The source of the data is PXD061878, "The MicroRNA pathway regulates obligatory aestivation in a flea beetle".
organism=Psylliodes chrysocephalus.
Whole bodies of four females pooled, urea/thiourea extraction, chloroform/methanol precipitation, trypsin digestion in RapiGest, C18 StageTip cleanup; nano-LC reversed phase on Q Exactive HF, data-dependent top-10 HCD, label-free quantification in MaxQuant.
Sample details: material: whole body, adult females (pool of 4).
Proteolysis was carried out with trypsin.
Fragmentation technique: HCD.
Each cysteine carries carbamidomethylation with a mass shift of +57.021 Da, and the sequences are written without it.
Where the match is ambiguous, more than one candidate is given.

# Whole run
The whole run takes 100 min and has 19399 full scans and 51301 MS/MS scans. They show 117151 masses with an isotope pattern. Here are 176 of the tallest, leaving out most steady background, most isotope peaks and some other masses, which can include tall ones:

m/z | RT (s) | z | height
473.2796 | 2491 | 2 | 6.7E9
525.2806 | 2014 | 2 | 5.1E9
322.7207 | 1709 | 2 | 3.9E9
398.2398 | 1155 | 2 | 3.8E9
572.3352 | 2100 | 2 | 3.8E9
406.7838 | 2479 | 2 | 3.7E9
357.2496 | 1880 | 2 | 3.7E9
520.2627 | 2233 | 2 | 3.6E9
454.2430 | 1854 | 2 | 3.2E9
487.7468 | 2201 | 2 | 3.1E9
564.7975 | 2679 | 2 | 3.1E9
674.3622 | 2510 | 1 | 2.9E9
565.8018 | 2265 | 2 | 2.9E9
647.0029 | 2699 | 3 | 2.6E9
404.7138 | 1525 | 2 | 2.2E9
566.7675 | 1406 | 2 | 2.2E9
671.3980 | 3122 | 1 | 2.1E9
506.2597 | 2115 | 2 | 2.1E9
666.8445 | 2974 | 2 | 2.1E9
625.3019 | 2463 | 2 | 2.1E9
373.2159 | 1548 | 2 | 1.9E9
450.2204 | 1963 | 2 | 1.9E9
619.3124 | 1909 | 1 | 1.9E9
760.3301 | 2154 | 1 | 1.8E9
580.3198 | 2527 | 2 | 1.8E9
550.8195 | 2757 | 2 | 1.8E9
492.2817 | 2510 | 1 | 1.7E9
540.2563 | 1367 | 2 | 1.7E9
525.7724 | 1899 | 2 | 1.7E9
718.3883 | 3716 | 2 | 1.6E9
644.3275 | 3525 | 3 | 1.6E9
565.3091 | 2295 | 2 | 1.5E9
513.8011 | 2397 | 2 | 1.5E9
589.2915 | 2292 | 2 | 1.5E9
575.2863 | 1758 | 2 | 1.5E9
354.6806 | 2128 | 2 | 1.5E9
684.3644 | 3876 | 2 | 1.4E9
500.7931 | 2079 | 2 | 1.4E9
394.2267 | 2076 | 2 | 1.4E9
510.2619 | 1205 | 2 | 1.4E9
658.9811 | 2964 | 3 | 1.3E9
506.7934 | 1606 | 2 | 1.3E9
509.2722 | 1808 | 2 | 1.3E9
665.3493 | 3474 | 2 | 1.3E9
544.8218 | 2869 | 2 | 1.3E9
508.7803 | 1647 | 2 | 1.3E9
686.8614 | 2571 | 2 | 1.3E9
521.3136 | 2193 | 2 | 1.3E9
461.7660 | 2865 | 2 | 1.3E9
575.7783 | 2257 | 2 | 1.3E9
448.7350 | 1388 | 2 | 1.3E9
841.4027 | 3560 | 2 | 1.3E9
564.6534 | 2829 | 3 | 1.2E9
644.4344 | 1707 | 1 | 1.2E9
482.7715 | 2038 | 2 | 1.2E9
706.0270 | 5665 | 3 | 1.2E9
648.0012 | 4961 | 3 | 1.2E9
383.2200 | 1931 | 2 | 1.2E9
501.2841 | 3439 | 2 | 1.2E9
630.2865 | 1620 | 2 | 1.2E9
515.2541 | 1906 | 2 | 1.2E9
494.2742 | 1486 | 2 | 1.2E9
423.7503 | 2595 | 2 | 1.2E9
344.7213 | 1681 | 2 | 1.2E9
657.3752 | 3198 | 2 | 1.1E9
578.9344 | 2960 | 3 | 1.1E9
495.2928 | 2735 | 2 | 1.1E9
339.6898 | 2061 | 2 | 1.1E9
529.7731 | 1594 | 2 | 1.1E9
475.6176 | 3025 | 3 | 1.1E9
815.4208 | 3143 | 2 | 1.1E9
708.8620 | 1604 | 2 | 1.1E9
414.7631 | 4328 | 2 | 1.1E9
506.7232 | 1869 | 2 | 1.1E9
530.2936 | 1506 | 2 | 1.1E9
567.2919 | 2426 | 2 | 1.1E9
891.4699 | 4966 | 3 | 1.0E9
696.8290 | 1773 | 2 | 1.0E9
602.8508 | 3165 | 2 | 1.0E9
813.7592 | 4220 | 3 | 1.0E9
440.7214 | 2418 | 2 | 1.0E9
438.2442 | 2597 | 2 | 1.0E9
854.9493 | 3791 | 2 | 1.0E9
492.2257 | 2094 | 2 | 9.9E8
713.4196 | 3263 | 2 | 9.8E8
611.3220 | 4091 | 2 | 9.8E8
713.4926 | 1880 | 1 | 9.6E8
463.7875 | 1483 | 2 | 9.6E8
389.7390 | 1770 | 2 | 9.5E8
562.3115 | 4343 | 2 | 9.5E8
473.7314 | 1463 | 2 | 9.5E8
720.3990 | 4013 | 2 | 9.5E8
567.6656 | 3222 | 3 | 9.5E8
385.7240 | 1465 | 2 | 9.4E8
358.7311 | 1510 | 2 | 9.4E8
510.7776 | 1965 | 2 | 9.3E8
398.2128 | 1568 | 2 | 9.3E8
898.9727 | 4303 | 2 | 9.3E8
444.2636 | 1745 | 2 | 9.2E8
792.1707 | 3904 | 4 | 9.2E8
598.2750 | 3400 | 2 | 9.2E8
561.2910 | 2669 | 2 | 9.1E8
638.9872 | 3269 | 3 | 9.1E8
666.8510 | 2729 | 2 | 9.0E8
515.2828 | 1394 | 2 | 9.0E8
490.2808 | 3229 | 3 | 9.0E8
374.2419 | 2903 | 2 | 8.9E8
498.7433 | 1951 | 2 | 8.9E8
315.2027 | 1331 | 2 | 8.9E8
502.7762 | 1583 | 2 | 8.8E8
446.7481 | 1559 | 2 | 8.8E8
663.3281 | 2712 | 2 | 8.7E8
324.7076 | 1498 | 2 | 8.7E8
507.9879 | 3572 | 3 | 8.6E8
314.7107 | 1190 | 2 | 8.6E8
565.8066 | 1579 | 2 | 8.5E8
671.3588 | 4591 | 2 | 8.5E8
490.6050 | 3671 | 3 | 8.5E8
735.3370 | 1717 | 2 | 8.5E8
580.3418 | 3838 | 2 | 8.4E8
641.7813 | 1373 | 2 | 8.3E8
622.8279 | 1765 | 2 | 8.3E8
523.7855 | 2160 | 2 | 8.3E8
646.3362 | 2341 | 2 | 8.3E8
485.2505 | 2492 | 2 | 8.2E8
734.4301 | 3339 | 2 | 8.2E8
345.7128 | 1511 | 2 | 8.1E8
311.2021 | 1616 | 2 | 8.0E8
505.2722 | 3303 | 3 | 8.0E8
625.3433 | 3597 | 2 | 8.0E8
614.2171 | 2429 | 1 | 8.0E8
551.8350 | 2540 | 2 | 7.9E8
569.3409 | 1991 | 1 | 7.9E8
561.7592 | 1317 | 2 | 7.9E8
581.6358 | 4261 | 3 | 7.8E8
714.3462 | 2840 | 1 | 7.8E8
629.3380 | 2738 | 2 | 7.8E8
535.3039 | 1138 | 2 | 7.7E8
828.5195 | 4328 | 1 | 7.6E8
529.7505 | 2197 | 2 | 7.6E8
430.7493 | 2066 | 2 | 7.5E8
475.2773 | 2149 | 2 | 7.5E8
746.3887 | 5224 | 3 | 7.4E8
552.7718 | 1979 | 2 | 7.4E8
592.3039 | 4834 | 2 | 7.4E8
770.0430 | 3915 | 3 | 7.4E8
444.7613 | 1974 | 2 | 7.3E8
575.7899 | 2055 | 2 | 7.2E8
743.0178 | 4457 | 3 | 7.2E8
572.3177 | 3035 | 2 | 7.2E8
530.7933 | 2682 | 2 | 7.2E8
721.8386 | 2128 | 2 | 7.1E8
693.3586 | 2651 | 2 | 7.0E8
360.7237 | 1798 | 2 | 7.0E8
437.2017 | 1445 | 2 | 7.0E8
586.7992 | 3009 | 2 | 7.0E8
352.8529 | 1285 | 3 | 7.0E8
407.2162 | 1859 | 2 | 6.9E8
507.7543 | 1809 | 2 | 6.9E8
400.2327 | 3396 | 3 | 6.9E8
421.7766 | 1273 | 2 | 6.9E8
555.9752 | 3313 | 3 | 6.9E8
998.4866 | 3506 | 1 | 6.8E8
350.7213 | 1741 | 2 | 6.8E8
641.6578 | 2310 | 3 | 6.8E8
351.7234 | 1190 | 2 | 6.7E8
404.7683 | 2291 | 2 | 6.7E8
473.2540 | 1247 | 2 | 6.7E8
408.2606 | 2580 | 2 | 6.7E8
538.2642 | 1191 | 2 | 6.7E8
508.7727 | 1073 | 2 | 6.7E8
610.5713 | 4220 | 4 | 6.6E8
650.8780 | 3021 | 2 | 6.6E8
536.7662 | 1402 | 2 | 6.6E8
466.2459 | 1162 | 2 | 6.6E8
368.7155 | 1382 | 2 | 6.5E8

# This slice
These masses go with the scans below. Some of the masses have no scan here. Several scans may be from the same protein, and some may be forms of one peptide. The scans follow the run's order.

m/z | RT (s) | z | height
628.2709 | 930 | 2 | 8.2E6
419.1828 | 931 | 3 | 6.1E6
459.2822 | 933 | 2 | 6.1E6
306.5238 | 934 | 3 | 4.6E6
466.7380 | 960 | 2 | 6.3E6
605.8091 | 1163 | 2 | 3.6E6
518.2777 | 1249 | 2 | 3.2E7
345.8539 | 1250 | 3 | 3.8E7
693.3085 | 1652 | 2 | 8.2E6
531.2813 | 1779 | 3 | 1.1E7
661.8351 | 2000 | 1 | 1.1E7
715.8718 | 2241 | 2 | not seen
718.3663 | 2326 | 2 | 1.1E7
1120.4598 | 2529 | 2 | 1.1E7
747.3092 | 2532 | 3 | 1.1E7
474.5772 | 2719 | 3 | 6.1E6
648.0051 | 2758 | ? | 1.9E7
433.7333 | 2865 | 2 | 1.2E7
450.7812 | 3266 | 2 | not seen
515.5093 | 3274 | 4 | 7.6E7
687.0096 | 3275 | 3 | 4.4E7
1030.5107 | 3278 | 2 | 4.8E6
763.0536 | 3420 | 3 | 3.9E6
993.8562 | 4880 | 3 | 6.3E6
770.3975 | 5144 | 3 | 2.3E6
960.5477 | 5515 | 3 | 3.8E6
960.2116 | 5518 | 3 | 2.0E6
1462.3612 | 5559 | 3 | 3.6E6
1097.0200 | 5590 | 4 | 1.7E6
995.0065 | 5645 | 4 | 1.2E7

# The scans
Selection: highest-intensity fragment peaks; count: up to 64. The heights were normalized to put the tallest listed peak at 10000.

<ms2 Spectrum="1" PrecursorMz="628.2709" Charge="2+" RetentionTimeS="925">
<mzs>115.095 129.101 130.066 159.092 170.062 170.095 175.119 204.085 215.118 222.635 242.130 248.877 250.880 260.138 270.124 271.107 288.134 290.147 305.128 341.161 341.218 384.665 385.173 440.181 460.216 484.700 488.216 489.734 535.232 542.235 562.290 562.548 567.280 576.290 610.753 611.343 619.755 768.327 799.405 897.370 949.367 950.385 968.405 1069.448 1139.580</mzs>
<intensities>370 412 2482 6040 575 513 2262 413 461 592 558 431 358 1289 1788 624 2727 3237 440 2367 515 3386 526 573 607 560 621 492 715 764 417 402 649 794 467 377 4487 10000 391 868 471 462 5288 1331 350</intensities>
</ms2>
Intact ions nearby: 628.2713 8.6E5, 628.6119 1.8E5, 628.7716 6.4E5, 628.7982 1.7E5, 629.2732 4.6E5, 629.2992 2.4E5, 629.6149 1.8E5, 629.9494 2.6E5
Top hit: WTAEPEHDDR
Assignment confidence: 99%
Fragment assignments:
159.092  imm W
175.119  y1
260.138  a2
270.124  b2-H2O
288.134  b2
290.147  y2
341.161  b3-H2O
384.665  y6^2+
440.181  y7-H2O^2+
460.216  a4
484.700  y8^2+
488.216  b4
535.232  y9^2+
542.235  y4
619.755  parent-NH3^2+
768.327  y6
897.370  y7
950.385  y8-H2O
968.405  y8
1069.448  y9

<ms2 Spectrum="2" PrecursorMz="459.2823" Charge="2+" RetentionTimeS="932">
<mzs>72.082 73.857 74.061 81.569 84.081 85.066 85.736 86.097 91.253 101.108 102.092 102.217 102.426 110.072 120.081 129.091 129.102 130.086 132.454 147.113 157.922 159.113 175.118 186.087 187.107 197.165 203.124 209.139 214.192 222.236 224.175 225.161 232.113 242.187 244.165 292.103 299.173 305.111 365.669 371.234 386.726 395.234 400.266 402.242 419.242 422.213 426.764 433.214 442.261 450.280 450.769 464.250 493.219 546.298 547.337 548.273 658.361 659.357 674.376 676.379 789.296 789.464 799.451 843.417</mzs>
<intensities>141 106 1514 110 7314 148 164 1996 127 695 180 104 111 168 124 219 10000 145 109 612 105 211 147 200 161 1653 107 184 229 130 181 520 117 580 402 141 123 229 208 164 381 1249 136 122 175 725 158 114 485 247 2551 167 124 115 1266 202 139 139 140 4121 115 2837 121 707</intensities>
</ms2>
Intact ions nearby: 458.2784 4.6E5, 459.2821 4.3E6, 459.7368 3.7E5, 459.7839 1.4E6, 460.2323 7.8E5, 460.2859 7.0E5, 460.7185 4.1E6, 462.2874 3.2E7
Top hit: KIEFRPK
Assignment confidence: 99%
Fragment assignments:
84.081  imm K-NH3
86.097  imm L/I
101.108  a1
120.081  imm F
129.102  y1-H2O
130.086  y1-NH3
147.113  y1
214.192  a2
224.175  b2-H2O
225.161  b2-NH3
242.187  b2
244.165  y2
371.234  b3
386.726  y6-NH3^2+
395.234  y6^2+
400.266  y3
450.280  parent-H2O^2+
450.769  parent-NH3^2+
547.337  y4
658.361  y5-H2O
659.357  y5-NH3
676.379  y5
789.464  y6

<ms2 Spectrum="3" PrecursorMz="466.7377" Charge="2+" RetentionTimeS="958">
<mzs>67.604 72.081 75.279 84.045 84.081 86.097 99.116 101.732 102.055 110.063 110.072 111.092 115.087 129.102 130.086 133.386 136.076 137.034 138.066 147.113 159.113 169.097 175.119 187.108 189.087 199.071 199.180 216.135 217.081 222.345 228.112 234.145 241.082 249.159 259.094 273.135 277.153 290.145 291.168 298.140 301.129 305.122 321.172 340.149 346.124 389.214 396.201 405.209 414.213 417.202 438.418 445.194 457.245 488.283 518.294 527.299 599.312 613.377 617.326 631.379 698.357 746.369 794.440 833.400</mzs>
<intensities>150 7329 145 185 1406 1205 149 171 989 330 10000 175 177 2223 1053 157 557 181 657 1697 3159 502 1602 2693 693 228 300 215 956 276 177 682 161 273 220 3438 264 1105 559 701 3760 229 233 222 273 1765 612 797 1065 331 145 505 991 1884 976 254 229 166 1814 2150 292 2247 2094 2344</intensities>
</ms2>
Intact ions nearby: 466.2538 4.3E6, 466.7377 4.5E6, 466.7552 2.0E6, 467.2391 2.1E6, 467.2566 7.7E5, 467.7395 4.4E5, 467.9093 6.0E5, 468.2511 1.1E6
Top hit: VSEEVVDR
Assignment confidence: 99%
Fragment assignments:
72.081  imm V
84.045  imm E-H2O
102.055  imm E
159.113  a2
169.097  b2-H2O
175.119  y1
187.108  b2
290.145  y2
298.140  b3-H2O
346.124  internal SEE
389.214  y3
417.202  y7^2+
445.194  b4
488.283  y4
599.312  y5-H2O
617.326  y5
746.369  y6
833.400  y7

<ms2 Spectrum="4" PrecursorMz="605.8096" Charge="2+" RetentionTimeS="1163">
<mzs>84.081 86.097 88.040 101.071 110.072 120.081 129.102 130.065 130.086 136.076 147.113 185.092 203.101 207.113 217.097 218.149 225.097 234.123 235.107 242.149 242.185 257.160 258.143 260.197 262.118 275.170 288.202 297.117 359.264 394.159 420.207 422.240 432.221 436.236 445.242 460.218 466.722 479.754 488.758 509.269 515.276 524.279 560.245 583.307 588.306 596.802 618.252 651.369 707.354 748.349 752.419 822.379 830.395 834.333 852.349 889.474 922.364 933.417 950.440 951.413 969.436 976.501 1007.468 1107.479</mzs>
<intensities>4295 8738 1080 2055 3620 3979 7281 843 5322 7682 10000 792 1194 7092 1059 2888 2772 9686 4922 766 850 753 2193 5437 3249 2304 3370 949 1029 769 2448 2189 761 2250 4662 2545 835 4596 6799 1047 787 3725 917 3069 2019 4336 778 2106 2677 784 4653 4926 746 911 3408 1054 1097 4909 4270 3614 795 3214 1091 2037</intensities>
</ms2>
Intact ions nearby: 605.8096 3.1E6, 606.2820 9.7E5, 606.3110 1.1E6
Top hit: YASHTYEVLK
Assignment confidence: 99%
Fragment assignments:
84.081  imm K-NH3
86.097  imm L/I
110.072  imm H
129.102  y1-H2O
130.086  y1-NH3
136.076  imm Y
147.113  y1
207.113  a2
217.097  b2-H2O
225.097  internal SH
235.107  b2
242.185  y2-H2O
260.197  y2
359.264  y3
394.159  internal TYE
436.236  y7-H2O^2+
445.242  y7^2+
479.754  y8-H2O^2+
488.758  y8^2+
515.276  y9-H2O^2+
524.279  y9^2+
560.245  b5
596.802  parent-H2O^2+
651.369  y5
752.419  y6
834.333  b7-H2O
852.349  b7
889.474  y7
933.417  b8-H2O
951.413  b8
976.501  y8

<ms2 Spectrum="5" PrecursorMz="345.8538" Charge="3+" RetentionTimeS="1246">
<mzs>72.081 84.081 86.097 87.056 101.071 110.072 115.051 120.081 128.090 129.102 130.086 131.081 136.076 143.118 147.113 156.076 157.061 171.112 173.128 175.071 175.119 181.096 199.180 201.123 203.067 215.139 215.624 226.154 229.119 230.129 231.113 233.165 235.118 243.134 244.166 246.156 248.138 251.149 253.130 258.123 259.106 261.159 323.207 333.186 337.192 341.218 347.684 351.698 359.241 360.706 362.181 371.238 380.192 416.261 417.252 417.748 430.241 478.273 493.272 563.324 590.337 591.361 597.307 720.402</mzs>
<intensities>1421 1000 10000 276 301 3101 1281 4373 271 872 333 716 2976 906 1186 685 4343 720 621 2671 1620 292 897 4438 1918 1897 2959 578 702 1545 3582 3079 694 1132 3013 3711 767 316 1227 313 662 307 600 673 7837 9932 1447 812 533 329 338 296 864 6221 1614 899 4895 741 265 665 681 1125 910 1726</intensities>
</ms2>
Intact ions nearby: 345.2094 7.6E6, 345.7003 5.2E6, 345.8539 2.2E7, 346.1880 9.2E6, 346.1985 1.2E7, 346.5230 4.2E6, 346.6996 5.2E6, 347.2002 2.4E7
Top hit: SDLELHPPK
Assignment confidence: 99%
Fragment assignments:
84.081  imm K-NH3
86.097  imm L/I
110.072  imm H
129.102  y1-H2O
130.086  y1-NH3
147.113  y1
171.112  y3^2+
175.071  a2
203.067  b2
226.154  y2-H2O
244.166  y2
323.207  y3-H2O
341.218  y3
351.698  y6-H2O^2+
360.706  y6^2+
362.181  internal ELH-H2O
380.192  internal ELH
417.252  y7^2+
478.273  y4
591.361  y5
720.402  y6

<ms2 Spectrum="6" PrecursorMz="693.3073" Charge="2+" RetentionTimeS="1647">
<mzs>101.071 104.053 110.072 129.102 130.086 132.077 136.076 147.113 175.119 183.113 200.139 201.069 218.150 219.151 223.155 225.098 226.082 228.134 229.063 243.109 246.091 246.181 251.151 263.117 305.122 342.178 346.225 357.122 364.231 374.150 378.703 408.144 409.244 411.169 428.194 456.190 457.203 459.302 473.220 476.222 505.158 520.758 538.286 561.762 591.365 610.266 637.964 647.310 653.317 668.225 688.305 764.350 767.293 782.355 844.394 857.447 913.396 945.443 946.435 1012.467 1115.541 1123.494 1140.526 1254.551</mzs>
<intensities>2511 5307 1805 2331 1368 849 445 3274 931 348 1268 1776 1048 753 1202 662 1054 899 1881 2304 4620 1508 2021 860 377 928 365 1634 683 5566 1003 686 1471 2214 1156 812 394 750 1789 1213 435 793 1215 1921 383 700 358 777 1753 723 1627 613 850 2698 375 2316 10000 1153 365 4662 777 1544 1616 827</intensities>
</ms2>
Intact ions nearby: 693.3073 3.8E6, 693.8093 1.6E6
Top hit: MNQVMEDEYVK
Assignment confidence: 99%
Fragment assignments:
101.071  imm Q
104.053  imm M
129.102  y1-H2O
130.086  y1-NH3
136.076  imm Y
147.113  y1
200.139  internal QV-CO
228.134  internal QV
229.063  b2-NH3
243.109  internal NQ
246.091  b2
246.181  y2
342.178  internal NQV
357.122  b3-NH3
374.150  b3
408.144  internal DEY
409.244  y3
456.190  b4-NH3
457.203  y7^2+
473.220  b4
505.158  internal MEDE
538.286  y4
561.762  y9-H2O^2+
653.317  y5
764.350  y6-H2O
782.355  y6
913.396  y7
1012.467  y8
1123.494  y9-NH3
1140.526  y9
1254.551  y10

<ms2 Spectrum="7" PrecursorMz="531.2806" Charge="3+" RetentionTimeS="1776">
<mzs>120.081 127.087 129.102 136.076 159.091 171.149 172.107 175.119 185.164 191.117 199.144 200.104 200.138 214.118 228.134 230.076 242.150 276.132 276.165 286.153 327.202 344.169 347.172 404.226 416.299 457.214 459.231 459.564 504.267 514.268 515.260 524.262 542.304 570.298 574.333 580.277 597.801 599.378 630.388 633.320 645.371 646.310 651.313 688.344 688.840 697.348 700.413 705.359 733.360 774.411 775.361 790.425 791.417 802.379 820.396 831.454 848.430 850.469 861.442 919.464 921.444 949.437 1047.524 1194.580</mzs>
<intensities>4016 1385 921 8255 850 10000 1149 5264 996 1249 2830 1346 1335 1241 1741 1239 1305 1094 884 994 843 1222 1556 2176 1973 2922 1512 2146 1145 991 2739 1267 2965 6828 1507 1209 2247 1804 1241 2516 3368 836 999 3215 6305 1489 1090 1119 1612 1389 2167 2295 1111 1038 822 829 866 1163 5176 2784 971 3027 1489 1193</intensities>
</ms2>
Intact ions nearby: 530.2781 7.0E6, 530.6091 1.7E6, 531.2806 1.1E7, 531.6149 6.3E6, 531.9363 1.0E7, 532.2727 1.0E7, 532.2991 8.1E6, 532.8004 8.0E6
Top hit: VVQAFQECVDLKR
Assignment confidence: 99%
Fragment assignments:
120.081  imm F
171.149  a2
172.107  internal QA-CO
175.119  y1
199.144  b2
200.104  internal QA
200.138  y3-NH3^2+
228.134  internal VQ
276.132  internal FQ
327.202  b3
347.172  internal QAF
416.299  y3
515.260  y8-H2O^2+
524.262  y8^2+
597.801  y9^2+
630.388  y5
633.320  y10^2+
688.344  y11-H2O^2+
688.840  y11-NH3^2+
697.348  y11^2+
790.425  y6
919.464  y7
1047.524  y8
1194.580  y9
Likely interfering peptide: DRANIYSELQQTR (3+), giving y2 276.165, y3 404.226, b4 457.214, b5 570.298, y5 645.371, b6 733.360, y6 774.411, b7 820.396, y7 861.442, b8 949.437

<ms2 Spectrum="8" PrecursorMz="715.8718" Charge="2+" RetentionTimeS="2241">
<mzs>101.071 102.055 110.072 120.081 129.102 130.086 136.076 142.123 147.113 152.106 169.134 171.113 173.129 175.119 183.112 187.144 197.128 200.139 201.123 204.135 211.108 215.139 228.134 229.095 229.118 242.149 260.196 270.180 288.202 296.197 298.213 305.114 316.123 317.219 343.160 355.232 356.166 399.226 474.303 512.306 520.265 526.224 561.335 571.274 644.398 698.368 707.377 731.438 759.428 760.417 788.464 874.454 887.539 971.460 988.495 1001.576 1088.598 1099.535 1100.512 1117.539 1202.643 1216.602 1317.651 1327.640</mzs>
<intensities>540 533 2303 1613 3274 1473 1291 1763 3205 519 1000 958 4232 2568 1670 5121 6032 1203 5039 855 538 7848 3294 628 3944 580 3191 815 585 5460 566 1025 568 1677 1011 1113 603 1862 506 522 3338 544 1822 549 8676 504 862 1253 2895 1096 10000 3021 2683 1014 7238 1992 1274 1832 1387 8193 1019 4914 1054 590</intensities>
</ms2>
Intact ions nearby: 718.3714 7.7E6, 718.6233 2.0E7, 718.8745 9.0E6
Top hit: LTVENDDPTSVIK
Assignment confidence: 99%
Fragment assignments:
102.055  imm E
129.102  y1-H2O
130.086  y1-NH3
147.113  y1
173.129  internal TV-CO
183.112  internal TV-H2O
187.144  a2
197.128  b2-H2O
201.123  internal TV
211.108  internal VE-H2O
215.139  b2
229.118  internal VE
260.196  y2
296.197  b3-H2O
343.160  internal VEN
644.398  y6
759.428  y7
874.454  y8
971.460  y9-NH3
988.495  y9
1099.535  y10-H2O
1100.512  y10-NH3
1117.539  y10
1216.602  y11
1317.651  y12

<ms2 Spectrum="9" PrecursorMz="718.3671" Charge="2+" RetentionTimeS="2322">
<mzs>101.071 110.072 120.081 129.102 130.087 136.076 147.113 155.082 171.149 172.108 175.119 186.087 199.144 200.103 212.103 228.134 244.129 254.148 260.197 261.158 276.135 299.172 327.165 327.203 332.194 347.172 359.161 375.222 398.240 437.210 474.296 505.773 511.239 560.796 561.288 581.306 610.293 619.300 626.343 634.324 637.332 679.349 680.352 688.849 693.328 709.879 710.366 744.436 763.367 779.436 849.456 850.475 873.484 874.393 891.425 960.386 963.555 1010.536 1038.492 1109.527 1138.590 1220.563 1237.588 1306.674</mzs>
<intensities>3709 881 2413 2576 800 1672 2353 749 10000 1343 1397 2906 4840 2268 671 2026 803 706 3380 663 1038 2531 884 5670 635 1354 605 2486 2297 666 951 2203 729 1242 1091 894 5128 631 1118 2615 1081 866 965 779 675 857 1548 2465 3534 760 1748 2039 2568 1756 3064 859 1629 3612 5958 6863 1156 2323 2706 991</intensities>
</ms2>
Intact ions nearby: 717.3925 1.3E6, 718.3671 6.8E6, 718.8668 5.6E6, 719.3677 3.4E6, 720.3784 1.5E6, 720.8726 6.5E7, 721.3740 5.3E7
Compared with scan 7, the neutral mass is about 156.10 Da lighter. Recurring here: scan 7's b2 and b3. Moved by the same mass: that scan's y3 to 260.197 (y2 here), y5 to 474.296 (y4 here), y6 to 634.324 (y5 here), y7 to 763.367 (y6 here), y8 to 891.425 (y7 here).
Top hit: VVQAFQECVDLK
Assignment confidence: 99%
Fragment assignments:
101.071  imm Q
120.081  imm F
129.102  y1-H2O
130.087  y1-NH3
147.113  y1
171.149  a2
172.108  internal QA-CO
199.144  b2
200.103  internal QA
228.134  internal VQ
260.197  y2
276.135  internal FQ
299.172  internal VQA
327.203  b3
347.172  internal QAF
375.222  y3
398.240  b4
437.210  y7-H2O^2+
474.296  y4
511.239  y8-NH3^2+
610.293  y10-H2O^2+
619.300  y10^2+
634.324  y5
763.367  y6
874.393  y7-NH3
891.425  y7
1038.492  y8
1109.527  y9
1220.563  y10-NH3
1237.588  y10

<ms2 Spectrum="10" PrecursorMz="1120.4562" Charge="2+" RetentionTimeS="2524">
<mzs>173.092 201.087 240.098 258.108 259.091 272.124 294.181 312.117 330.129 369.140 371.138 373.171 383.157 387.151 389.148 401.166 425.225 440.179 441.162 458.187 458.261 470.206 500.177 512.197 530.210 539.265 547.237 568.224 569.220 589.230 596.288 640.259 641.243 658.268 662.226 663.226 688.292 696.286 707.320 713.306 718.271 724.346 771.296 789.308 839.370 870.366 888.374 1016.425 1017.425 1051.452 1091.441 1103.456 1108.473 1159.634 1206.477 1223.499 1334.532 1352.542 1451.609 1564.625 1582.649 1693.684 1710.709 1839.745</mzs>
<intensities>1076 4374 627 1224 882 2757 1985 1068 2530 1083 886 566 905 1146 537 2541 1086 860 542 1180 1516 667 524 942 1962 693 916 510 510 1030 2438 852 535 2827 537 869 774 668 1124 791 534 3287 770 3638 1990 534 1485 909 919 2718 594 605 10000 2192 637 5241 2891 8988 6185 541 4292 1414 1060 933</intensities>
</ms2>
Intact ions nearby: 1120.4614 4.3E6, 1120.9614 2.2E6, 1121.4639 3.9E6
Top hit: AEAEEQMVEDGPDDQGNMFK
Assignment confidence: 99%
Fragment assignments:
173.092  a2
201.087  b2
240.098  internal EQ-H2O
258.108  internal EQ
259.091  internal EE
272.124  b3
294.181  y2
312.117  internal EAE-H2O
330.129  internal EAE
369.140  internal EEQ-H2O
371.138  internal EQM-H2O
373.171  a4
383.157  b4-H2O
387.151  internal EEQ
389.148  internal EQM
401.166  b4
425.225  y3
458.187  internal AEEQ
512.197  b5-H2O
530.210  b5
539.265  y4
596.288  y5
640.259  b6-H2O
641.243  b6-NH3
658.268  b6
707.320  y6-NH3
724.346  y6
771.296  b7-H2O
789.308  b7
839.370  y7
870.366  b8-H2O
888.374  b8
1017.425  b9
1051.452  y9
1091.441  y10-NH3
1108.473  y10
1206.477  y11-NH3
1223.499  y11
1334.532  y12-H2O
1352.542  y12
1451.609  y13
1582.649  y14
1693.684  y15-NH3
1710.709  y15
1839.745  y16

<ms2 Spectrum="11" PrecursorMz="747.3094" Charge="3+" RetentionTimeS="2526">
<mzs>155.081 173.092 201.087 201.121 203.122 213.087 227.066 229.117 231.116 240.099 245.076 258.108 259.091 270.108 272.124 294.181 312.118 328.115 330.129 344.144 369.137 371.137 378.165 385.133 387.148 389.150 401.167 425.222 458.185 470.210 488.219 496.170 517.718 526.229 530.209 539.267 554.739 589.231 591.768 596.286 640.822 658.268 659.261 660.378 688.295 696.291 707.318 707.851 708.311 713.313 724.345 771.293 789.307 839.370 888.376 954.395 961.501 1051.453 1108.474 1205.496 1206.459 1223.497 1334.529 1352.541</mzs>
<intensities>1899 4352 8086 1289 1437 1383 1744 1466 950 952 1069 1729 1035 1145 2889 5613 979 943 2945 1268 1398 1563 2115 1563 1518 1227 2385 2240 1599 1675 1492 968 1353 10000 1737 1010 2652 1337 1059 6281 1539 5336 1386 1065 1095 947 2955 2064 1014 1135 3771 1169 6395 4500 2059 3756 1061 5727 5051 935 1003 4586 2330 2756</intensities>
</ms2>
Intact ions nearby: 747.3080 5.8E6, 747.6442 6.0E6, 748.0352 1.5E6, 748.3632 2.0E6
Same neutral mass as scan 10, in a different charge state and at about the same time. The peaks in common include scan 10's y4, y5, y6, y7, y9, y10, y11 and y12.
Top hit: AEAEEQMVEDGPDDQGNMFK
Assignment confidence: 99%
Fragment assignments:
155.081  internal GP
173.092  a2
201.087  b2
203.122  internal MV-CO
213.087  internal PD
227.066  internal ED-H2O
229.117  internal VE
231.116  internal MV
240.099  internal EQ-H2O
245.076  internal ED
258.108  internal EQ
259.091  internal EE
270.108  internal DGP
272.124  b3
294.181  y2
312.118  internal EAE-H2O
328.115  internal PDD
330.129  internal EAE
344.144  internal VED
371.137  internal EQM-H2O
385.133  internal DGPD
387.148  internal EEQ
389.150  internal EQM
401.167  b4
425.222  y3
458.185  internal AEEQ
488.219  internal EQMV
517.718  y9-NH3^2+
526.229  y9^2+
530.209  b5
539.267  y4
554.739  y10^2+
596.286  y5
658.268  b6
707.318  y6-NH3
724.345  y6
771.293  b7-H2O
789.307  b7
839.370  y7
888.376  b8
954.395  y8
1051.453  y9
1108.474  y10
1205.496  y11-H2O
1223.497  y11
1334.529  y12-H2O
1352.541  y12

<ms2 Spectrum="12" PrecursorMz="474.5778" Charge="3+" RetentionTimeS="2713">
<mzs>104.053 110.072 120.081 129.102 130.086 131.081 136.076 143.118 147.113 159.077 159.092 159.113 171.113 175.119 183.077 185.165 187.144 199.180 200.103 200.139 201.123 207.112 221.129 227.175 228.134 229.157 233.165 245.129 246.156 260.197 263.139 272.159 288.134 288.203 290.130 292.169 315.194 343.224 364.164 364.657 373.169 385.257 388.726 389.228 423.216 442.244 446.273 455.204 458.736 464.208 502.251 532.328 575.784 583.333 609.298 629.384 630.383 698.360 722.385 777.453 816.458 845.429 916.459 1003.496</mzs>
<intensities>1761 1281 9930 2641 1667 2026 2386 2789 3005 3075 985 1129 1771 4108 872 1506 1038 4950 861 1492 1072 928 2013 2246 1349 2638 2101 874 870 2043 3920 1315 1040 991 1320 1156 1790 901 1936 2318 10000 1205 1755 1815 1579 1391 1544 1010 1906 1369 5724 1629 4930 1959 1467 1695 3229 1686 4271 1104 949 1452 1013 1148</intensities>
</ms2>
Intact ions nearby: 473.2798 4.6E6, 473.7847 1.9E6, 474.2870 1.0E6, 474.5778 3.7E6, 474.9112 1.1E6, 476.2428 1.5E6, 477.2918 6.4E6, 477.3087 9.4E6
Top hit: TGLFSAFDHASIR
Assignment confidence: 99%
Fragment assignments:
110.072  imm H
120.081  imm F
131.081  a2
159.077  b2
175.119  y1
272.159  b3
288.203  y2
292.169  y5^2+
423.216  y7^2+
446.273  y4
458.736  y8^2+
502.251  y9^2+
575.784  y10^2+
583.333  y5
698.360  y6
845.429  y7
916.459  y8
1003.496  y9

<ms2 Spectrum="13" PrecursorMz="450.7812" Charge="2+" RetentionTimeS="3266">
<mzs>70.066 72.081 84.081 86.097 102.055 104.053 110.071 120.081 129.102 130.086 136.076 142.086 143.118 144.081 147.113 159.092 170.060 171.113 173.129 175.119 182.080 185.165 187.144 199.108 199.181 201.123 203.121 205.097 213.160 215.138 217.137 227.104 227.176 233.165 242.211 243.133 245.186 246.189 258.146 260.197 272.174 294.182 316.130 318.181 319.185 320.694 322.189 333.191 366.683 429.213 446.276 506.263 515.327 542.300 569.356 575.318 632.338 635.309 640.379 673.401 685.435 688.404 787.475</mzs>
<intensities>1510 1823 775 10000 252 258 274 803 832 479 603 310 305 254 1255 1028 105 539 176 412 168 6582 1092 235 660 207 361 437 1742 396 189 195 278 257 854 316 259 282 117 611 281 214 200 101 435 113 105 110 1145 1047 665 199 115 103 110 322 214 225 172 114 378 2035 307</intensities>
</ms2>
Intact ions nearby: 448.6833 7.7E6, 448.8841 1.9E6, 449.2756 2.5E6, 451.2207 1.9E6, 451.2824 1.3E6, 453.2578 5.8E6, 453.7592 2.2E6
Top hit: LVLEWIK
Assignment confidence: 99%
Fragment assignments:
72.081  imm V
84.081  imm K-NH3
86.097  imm L/I
102.055  imm E
129.102  y1-H2O
130.086  y1-NH3
147.113  y1
159.092  imm W
185.165  a2
213.160  b2
215.138  internal LE-CO
243.133  internal LE
260.197  y2
316.130  internal EW
429.213  internal LEW
446.276  y3
542.300  internal LEWI
575.318  y4
688.404  y5
787.475  y6

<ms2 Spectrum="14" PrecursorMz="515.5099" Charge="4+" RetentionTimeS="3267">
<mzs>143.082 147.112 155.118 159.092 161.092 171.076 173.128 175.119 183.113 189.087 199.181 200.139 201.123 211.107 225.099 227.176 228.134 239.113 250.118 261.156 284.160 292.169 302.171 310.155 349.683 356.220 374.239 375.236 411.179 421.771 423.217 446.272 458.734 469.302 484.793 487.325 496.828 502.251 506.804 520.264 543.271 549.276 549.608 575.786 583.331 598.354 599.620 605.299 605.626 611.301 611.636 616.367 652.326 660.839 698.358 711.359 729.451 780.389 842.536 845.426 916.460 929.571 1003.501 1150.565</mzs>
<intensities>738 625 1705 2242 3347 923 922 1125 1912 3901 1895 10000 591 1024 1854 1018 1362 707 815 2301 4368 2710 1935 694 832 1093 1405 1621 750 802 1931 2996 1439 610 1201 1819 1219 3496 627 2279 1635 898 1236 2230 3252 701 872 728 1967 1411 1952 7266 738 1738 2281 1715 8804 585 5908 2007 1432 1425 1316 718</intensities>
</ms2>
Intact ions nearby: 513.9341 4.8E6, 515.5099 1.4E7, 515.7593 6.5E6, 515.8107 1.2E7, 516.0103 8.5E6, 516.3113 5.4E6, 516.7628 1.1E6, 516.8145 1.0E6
Against scan 12, the neutral mass is about 637.30 Da heavier. The peaks in common include scan 12's y6, y7, y7^2+, y8, y8^2+, y9, y9^2+ and y10^2+.
Top hit: NIWSHTGLFSAFDHASIR
Assignment confidence: 99%
Fragment assignments:
159.092  imm W
173.128  internal SI-CO
175.119  y1
183.113  internal SI-H2O
200.139  a2
201.123  internal SI
211.107  b2-NH3
225.099  internal SH
228.134  b2
239.113  internal HT
292.169  y5^2+
349.683  y6^2+
375.236  y3
411.179  internal WSH
423.217  y7^2+
446.272  y4
458.734  y8^2+
502.251  y9^2+
520.264  y14^3+
549.276  y15^3+
549.608  y15^3+ M+1
575.786  y10^2+
583.331  y5
611.301  y16^3+
611.636  y16^3+ M+1
652.326  y12-NH3^2+
660.839  y12^2+
698.358  y6
711.359  y13^2+
845.426  y7
916.460  y8
1003.501  y9
1150.565  y10
Likely interfering peptide: TSLIELLNK (2+), giving y1 147.112, b2 189.087, y2 261.156, b3 302.171, y3 374.239, y4 487.325, y5 616.367, y6 729.451, y7 842.536, y8 929.571

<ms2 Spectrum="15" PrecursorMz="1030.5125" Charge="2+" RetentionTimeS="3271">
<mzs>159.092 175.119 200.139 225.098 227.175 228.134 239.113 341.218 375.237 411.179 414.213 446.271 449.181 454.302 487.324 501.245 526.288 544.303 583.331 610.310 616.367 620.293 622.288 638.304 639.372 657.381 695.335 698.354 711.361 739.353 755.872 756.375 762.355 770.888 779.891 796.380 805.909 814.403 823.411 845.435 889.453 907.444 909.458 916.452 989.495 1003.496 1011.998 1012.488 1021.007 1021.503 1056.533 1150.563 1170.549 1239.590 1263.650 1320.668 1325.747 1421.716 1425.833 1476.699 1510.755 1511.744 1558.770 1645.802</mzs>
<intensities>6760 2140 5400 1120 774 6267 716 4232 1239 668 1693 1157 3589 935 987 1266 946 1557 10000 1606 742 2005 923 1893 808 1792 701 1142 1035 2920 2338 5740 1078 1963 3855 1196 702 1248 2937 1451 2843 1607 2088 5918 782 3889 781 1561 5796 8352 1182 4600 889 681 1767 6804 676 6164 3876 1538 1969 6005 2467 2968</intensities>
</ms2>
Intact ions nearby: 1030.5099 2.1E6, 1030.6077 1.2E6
Top hit: NIWSHTGLFSAFDHASIR selected as M+1
Assignment confidence: 99%
Fragment assignments:
159.092  imm W
175.119  y1
200.139  a2
225.098  internal SH
228.134  b2
239.113  internal HT
375.237  y3
411.179  internal WSH
414.213  b3
446.271  y4
501.245  b4
583.331  y5
610.310  a5
620.293  b5-H2O
638.304  b5
698.354  y6
711.361  y13^2+
739.353  b6
770.888  y14-H2O^2+
779.891  y14^2+
796.380  b7
814.403  y15-H2O^2+
823.411  y15^2+
907.444  y16-H2O^2+
909.458  b8
1003.496  y9
1021.007  parent-H2O^2+
1021.503  parent-NH3^2+
1056.533  b9
1150.563  y10
1263.650  y11
1320.668  y12
1421.716  y13
1476.699  b13
1558.770  y14
1645.802  y15

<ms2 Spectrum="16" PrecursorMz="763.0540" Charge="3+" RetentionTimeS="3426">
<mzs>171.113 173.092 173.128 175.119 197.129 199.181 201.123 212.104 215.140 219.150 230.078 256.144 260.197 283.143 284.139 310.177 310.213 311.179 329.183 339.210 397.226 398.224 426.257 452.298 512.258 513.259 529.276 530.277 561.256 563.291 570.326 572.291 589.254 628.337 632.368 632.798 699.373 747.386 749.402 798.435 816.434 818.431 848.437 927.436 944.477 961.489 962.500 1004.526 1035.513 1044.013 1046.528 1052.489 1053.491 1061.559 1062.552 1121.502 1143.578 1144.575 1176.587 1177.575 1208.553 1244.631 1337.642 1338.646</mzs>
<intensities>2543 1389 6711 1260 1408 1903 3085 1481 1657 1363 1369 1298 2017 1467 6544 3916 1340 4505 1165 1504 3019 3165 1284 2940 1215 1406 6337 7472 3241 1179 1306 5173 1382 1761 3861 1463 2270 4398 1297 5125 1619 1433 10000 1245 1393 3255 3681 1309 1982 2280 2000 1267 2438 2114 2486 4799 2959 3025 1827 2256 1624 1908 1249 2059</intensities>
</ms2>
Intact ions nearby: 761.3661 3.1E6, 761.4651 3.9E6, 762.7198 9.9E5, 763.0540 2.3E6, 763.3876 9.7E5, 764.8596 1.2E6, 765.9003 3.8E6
Top hit: TVQFSMLHVTPPMASPESLSK
Assignment confidence: 99%
Fragment assignments:
173.128  a2
201.123  b2
329.183  b3
513.259  b9-H2O^2+
563.291  b5
572.291  y11^2+
747.386  y7
818.431  y8
927.436  b17^2+
944.477  b8
1035.513  y19-NH3^2+
1044.013  y19^2+
1046.528  y10
1143.578  y11
1144.575  b10
1244.631  y12

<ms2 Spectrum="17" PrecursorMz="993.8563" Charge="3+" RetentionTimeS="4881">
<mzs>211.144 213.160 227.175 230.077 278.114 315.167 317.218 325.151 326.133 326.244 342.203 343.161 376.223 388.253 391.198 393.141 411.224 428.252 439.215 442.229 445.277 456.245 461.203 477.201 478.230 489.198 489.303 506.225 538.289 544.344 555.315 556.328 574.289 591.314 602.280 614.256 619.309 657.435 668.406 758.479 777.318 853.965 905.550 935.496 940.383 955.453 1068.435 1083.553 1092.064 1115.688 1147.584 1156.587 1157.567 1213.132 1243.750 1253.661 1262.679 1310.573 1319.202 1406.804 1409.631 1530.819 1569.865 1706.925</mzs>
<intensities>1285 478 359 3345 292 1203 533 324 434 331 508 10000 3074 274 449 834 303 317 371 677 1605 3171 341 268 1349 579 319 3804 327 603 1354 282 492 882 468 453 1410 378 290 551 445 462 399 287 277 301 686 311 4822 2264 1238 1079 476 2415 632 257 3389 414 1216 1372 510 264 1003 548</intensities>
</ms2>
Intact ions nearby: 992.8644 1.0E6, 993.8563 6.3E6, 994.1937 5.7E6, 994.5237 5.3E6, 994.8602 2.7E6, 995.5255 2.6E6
Top hit: NDLIVLEPSEYHYYQPLFTLVGAGIK
Assignment confidence: 99%
Fragment assignments:
211.144  internal PL
213.160  internal IV
227.175  internal LI
230.077  b2
315.167  a3
317.218  y3
325.151  b3-H2O
326.133  b3-NH3
326.244  internal LIV
342.203  internal DLI
343.161  b3
388.253  y4
428.252  y5-NH3
439.215  b4-NH3
445.277  y5
456.245  b4
477.201  internal PSEY
538.289  b5-NH3
544.344  y6
555.315  b5
614.256  internal PSEYH
657.435  y7
668.406  b6
758.479  y8
777.318  internal PSEYHY
853.965  y15^2+
905.550  y9
935.496  y16^2+
1083.553  y19-NH3^2+
1092.064  y19^2+
1115.688  y11
1147.584  y20-H2O^2+
1156.587  y20^2+
1213.132  y21^2+
1243.750  y12
1253.661  y22-H2O^2+
1262.679  y22^2+
1319.202  y23^2+
1406.804  y13
1569.865  y14
1706.925  y15

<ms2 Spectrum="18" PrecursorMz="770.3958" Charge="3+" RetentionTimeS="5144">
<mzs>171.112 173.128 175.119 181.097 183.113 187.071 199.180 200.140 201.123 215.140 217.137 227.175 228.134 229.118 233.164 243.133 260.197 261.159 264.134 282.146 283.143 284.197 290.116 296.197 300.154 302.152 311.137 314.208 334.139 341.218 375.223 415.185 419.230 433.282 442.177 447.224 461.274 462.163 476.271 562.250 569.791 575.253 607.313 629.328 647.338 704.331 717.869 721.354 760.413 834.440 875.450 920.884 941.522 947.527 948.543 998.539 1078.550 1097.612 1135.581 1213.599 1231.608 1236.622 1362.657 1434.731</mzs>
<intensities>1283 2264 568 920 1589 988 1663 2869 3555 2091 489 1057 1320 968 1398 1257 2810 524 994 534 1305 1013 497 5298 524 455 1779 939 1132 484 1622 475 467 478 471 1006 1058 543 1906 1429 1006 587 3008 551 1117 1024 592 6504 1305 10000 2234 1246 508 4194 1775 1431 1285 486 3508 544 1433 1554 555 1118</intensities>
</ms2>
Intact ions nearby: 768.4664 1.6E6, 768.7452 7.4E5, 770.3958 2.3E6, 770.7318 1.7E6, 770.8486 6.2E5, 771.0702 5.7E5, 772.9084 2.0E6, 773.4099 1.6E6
Top hit: VTLFGEIDPTTGMIINMTDLK
Assignment confidence: 99%
Fragment assignments:
173.128  a2
183.113  b2-H2O
187.071  internal GE
199.180  internal II-CO
200.140  internal IN-CO
201.123  b2
215.140  internal TL
227.175  internal II
228.134  internal IN
229.118  internal ID
233.164  internal LF-CO
243.133  internal EI
260.197  y2
261.159  internal LF
282.146  internal GEI-H2O
290.116  internal TGM
296.197  b3-H2O
300.154  internal GEI
302.152  internal GMI
314.208  b3
334.139  internal FGE
341.218  internal IIN
375.223  y3
415.185  internal GEID
419.230  internal TLFG
433.282  a4
447.224  internal LFGE
461.274  b4
462.163  internal NMTD
476.271  y4
607.313  y5
629.328  b6-H2O
647.338  b6
704.331  y6-NH3
717.869  y13^2+
721.354  y6
834.440  y7
875.450  b8
947.527  y8
1135.581  y10
1213.599  b12-H2O
1231.608  b12
1236.622  y11
1362.657  b13
1434.731  y13

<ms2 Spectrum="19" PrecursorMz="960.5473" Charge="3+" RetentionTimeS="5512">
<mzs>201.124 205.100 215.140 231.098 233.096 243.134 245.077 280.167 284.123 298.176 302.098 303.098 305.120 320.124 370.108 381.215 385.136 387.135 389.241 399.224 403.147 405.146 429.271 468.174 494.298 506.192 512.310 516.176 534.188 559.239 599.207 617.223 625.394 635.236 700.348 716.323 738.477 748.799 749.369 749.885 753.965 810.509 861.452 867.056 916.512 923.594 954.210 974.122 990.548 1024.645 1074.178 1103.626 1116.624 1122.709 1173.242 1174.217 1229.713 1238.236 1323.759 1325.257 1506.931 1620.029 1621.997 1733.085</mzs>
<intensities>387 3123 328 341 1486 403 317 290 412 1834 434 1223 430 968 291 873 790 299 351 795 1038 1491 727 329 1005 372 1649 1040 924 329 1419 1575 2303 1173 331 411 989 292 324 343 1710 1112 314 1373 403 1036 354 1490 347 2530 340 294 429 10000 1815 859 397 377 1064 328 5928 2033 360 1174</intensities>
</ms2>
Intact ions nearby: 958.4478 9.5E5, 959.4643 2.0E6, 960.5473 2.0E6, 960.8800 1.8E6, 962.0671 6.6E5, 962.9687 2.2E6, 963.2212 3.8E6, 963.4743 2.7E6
Top hit: TMGDETPVTTLILPVLIRPILSELEK selected as M+1
Assignment confidence: 90%
Fragment assignments:
201.124  internal VT
205.100  a2
215.140  internal TL
231.098  internal ET
233.096  b2
243.134  internal EL
245.077  internal DE
280.167  internal TPV-H2O
298.176  internal TPV
302.098  internal GDE
387.135  b4-H2O
389.241  y3
399.224  internal TPVT
403.147  internal GDET
405.146  b4
429.271  internal TTLI
506.192  a5
512.310  internal PVTTL
516.176  b5-H2O
534.188  b5
617.223  b6-H2O
625.394  internal PVTTLI
635.236  b6
753.965  y13^2+
810.509  y14^2+
867.056  y15^2+
923.594  y16^2+
954.210  parent-H2O^3+
974.122  y17^2+
1024.645  y18^2+
1074.178  y19^2+
1122.709  y20^2+
1173.242  y21^2+
1323.759  y24^2+
1506.931  y13
1620.029  y14
1733.085  y15

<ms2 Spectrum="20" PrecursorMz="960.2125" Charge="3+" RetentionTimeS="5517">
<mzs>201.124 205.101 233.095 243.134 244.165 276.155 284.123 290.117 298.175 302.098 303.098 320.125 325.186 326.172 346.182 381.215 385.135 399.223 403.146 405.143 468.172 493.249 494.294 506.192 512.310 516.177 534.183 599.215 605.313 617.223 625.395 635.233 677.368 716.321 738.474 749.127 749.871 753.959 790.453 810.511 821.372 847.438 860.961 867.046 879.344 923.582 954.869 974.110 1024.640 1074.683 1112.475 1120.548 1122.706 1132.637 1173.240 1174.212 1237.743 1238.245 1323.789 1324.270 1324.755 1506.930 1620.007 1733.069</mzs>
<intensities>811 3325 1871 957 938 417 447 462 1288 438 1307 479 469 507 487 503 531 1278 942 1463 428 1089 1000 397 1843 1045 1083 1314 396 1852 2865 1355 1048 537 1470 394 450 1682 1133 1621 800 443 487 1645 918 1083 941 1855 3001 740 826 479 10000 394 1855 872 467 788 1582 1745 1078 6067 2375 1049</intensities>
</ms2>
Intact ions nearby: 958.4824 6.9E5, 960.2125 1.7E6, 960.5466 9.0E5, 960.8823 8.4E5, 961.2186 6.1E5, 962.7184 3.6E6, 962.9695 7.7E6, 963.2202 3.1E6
Top hit: TMGDETPVTTLILPVLIRPILSELEK
Assignment confidence: 99%
Fragment assignments:
201.124  internal VT
205.101  a2
233.095  b2
243.134  internal EL
276.155  y2
290.117  b3
298.175  internal TPV
302.098  internal GDE
399.223  internal TPVT
403.146  internal GDET
405.143  b4
506.192  a5
512.310  internal PVTTL
516.177  b5-H2O
534.183  b5
605.313  y5
617.223  b6-H2O
625.395  internal PVTTLI
635.233  b6
753.959  y13^2+
810.511  y14^2+
867.046  y15^2+
923.582  y16^2+
974.110  y17^2+
1024.640  y18^2+
1122.706  y20^2+
1173.240  y21^2+
1237.743  y22^2+
1238.245  y22^2+ M+1
1323.789  y24^2+
1506.930  y13
1620.007  y14
1733.069  y15

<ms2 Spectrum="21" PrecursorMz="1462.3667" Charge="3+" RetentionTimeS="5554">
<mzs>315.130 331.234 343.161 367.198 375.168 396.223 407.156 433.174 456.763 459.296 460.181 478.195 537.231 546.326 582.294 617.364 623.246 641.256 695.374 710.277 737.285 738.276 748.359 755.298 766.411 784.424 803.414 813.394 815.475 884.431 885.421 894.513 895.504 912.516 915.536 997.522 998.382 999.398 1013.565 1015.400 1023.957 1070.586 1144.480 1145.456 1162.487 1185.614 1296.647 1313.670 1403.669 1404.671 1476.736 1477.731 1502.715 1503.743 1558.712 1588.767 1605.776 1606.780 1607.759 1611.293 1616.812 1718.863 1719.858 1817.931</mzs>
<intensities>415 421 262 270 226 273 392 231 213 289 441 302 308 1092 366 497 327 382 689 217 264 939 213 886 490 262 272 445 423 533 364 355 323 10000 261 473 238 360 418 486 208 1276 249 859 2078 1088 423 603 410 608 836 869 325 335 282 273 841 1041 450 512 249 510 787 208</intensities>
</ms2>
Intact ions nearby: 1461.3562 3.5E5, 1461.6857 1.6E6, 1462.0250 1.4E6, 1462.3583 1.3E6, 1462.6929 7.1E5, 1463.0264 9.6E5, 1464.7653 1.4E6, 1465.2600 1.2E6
Top hit: EGQYYNPYFPGGAISMAQALYNEVIEYQDGTPPTASQIAK selected as M+3
Assignment confidence: 60%
Other candidates: EGQYYNPYFPGGAISMAQALYN[Deamidated]EVIEYQDGTPPTASQIAK selected as M+2 [25%]; EGQYYNPYFPGGAISMAQ[Deamidated]ALYNEVIEYQDGTPPTASQIAK selected as M+2 [10%]
The extra dalton could be deamidation or an isotope peak.
Fragment assignments under the best match:
315.130  b3
331.234  y3
343.161  internal NEV
367.198  internal PPTA
375.168  internal YNP
396.223  internal PGGAI
407.156  internal YNE
456.763  y9^2+
459.296  y4
460.181  b4-H2O
478.195  b4
546.326  y5
617.364  y6
623.246  b5-H2O
641.256  b5
737.285  b6-H2O
738.276  b6-NH3
755.298  b6
894.513  y9-H2O
912.516  y9
998.382  b8-NH3
1013.565  y10
1070.586  y11
1144.480  b9-H2O
1145.456  b9-NH3
1162.487  b9
1185.614  y12
1296.647  y13-NH3
1313.670  y13
1404.671  y26-NH3^2+
1476.736  y14
1477.731  y14 M+1
1605.776  y15
1606.780  y15 M+1
1718.863  y16
1719.858  y16 M+1
1817.931  y17

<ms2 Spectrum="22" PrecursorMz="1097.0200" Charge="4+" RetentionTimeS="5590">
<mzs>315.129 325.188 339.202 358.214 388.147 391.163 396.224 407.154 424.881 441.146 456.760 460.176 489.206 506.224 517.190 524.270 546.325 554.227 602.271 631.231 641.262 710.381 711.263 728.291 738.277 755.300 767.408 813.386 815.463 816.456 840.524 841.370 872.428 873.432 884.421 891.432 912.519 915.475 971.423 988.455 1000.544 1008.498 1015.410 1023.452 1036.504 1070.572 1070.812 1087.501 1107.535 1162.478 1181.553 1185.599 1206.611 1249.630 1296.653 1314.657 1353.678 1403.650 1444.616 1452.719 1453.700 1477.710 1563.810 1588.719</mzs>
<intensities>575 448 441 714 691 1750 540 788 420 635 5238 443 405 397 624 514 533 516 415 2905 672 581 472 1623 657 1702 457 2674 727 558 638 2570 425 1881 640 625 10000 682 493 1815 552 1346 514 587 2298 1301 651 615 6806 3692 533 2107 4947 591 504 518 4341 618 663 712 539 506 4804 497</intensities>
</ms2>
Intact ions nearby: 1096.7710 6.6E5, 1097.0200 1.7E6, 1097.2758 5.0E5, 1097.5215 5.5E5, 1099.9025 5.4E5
Top hit: EGQYYNPYFPGGAISMAQALYNEVIEYQ[Deamidated]DGTPPTASQIAK selected as M+2
Assignment confidence: 80%
Other candidates: EGQYYNPYFPGGAISMAQALYNEVIEYQDGTPPTASQIAK selected as M+3 [5%]
The extra dalton could be deamidation or an isotope peak.
Fragment assignments under the best match:
315.129  b3
396.224  internal PGGAI
407.154  internal YNE
456.760  y9^2+
460.176  b4-H2O
506.224  internal YNEV
546.325  y5
641.262  b5
738.277  b6-NH3
755.300  b6
815.463  y8
912.519  y9
1015.410  b8
1070.572  y11
1162.478  b9
1185.599  y12
1296.653  y13-H2O
1314.657  y13
1444.616  b13
1477.710  y14
1588.719  y15-H2O

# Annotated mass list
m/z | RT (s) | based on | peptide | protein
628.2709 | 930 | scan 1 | WTAEPEHDDR | Cytochrome c1, heme protein, mitochondrial (A0A9P0D3K0)
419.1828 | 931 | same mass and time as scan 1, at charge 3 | WTAEPEHDDR | Cytochrome c1, heme protein, mitochondrial (A0A9P0D3K0)
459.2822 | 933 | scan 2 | KIEFRPK | Cytochrome c1, heme protein, mitochondrial (A0A9P0D3K0)
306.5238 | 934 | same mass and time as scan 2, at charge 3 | KIEFRPK | Cytochrome c1, heme protein, mitochondrial (A0A9P0D3K0)
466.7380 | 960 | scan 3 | VSEEVVDR | Uncharacterized protein (A0A9P0G9V1)
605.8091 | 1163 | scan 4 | YASHTYEVLK | Sulfide:quinone oxidoreductase, mitochondrial (A0A9P0CJX7)
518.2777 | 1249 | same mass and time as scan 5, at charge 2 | SDLELHPPK | Cytochrome c1, heme protein, mitochondrial (A0A9P0D3K0)
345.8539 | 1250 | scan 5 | SDLELHPPK | Cytochrome c1, heme protein, mitochondrial (A0A9P0D3K0)
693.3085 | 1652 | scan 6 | MNQVMEDEYVK | Uncharacterized protein (A0A9P0G9V1)
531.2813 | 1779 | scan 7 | VVQAFQECVDLKR | Uncharacterized protein (A0A9P0G9V1)
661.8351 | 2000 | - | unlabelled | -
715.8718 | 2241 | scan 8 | LTVENDDPTSVIK | Uncharacterized protein (A0A9P0G9V1)
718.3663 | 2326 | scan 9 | VVQAFQECVDLK | Uncharacterized protein (A0A9P0G9V1)
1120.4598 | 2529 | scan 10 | AEAEEQMVEDGPDDQGNMFK | Cytochrome c1, heme protein, mitochondrial (A0A9P0D3K0)
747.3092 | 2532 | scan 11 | AEAEEQMVEDGPDDQGNMFK | Cytochrome c1, heme protein, mitochondrial (A0A9P0D3K0)
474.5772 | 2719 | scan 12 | TGLFSAFDHASIR | Cytochrome c1, heme protein, mitochondrial (A0A9P0D3K0)
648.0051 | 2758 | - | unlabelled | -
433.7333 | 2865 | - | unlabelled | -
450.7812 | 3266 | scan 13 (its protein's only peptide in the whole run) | LVLEWIK | BTB domain-containing protein (A0A9P0G376) (rests on one peptide)
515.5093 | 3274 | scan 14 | NIWSHTGLFSAFDHASIR | Cytochrome c1, heme protein, mitochondrial (A0A9P0D3K0)
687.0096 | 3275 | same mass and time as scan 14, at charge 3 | NIWSHTGLFSAFDHASIR | Cytochrome c1, heme protein, mitochondrial (A0A9P0D3K0)
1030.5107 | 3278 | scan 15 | NIWSHTGLFSAFDHASIR selected as M+1 | Cytochrome c1, heme protein, mitochondrial (A0A9P0D3K0)
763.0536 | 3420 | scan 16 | TVQFSMLHVTPPMASPESLSK | Sulfide:quinone oxidoreductase, mitochondrial (A0A9P0CJX7)
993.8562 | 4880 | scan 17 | NDLIVLEPSEYHYYQPLFTLVGAGIK | Sulfide:quinone oxidoreductase, mitochondrial (A0A9P0CJX7)
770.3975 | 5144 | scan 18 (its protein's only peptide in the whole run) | VTLFGEIDPTTGMIINMTDLK | 6-pyruvoyl tetrahydrobiopterin synthase (A0A9P0CJ02) (rests on one peptide)
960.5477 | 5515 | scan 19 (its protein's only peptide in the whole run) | TMGDETPVTTLILPVLIRPILSELEK selected as M+1 | Programmed cell death protein 10 dimerisation domain-containing protein (A0A9P0D930) (rests on one peptide)
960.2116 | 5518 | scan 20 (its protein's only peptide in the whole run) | TMGDETPVTTLILPVLIRPILSELEK | Programmed cell death protein 10 dimerisation domain-containing protein (A0A9P0D930) (rests on one peptide)
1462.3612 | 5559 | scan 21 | EGQYYNPYFPGGAISMAQALYNEVIEYQDGTPPTASQIAK selected as M+3 (uncertain) | Cytochrome c1, heme protein, mitochondrial (A0A9P0D3K0)
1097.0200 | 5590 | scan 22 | EGQYYNPYFPGGAISMAQALYNEVIEYQ[Deamidated]DGTPPTASQIAK selected as M+2 (uncertain) | Cytochrome c1, heme protein, mitochondrial (A0A9P0D3K0)
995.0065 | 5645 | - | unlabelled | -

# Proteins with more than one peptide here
- Scans 1, 2, 5, 10, 11, 12, 14, 15, 21 and 22: 7 peptides of Cytochrome c1, heme protein, mitochondrial (PSYICH_LOCUS10182, A0A9P0D3K0). These scans cover residues 66-92, 128-147, 210-249, 257-266 and 299-305 of its 306 residues.
- Scans 3, 6, 7, 8 and 9: 5 peptides of Uncharacterized protein (PSYICH_LOCUS3220, A0A9P0G9V1). These scans cover residues 11-31, 99-109 and 150-162 of its 170 residues.
- Scans 4, 16 and 17: 3 peptides of Sulfide:quinone oxidoreductase, mitochondrial (PSYICH_LOCUS2567, A0A9P0CJX7). These scans cover residues 54-79, 160-169 and 272-292 of its 440 residues.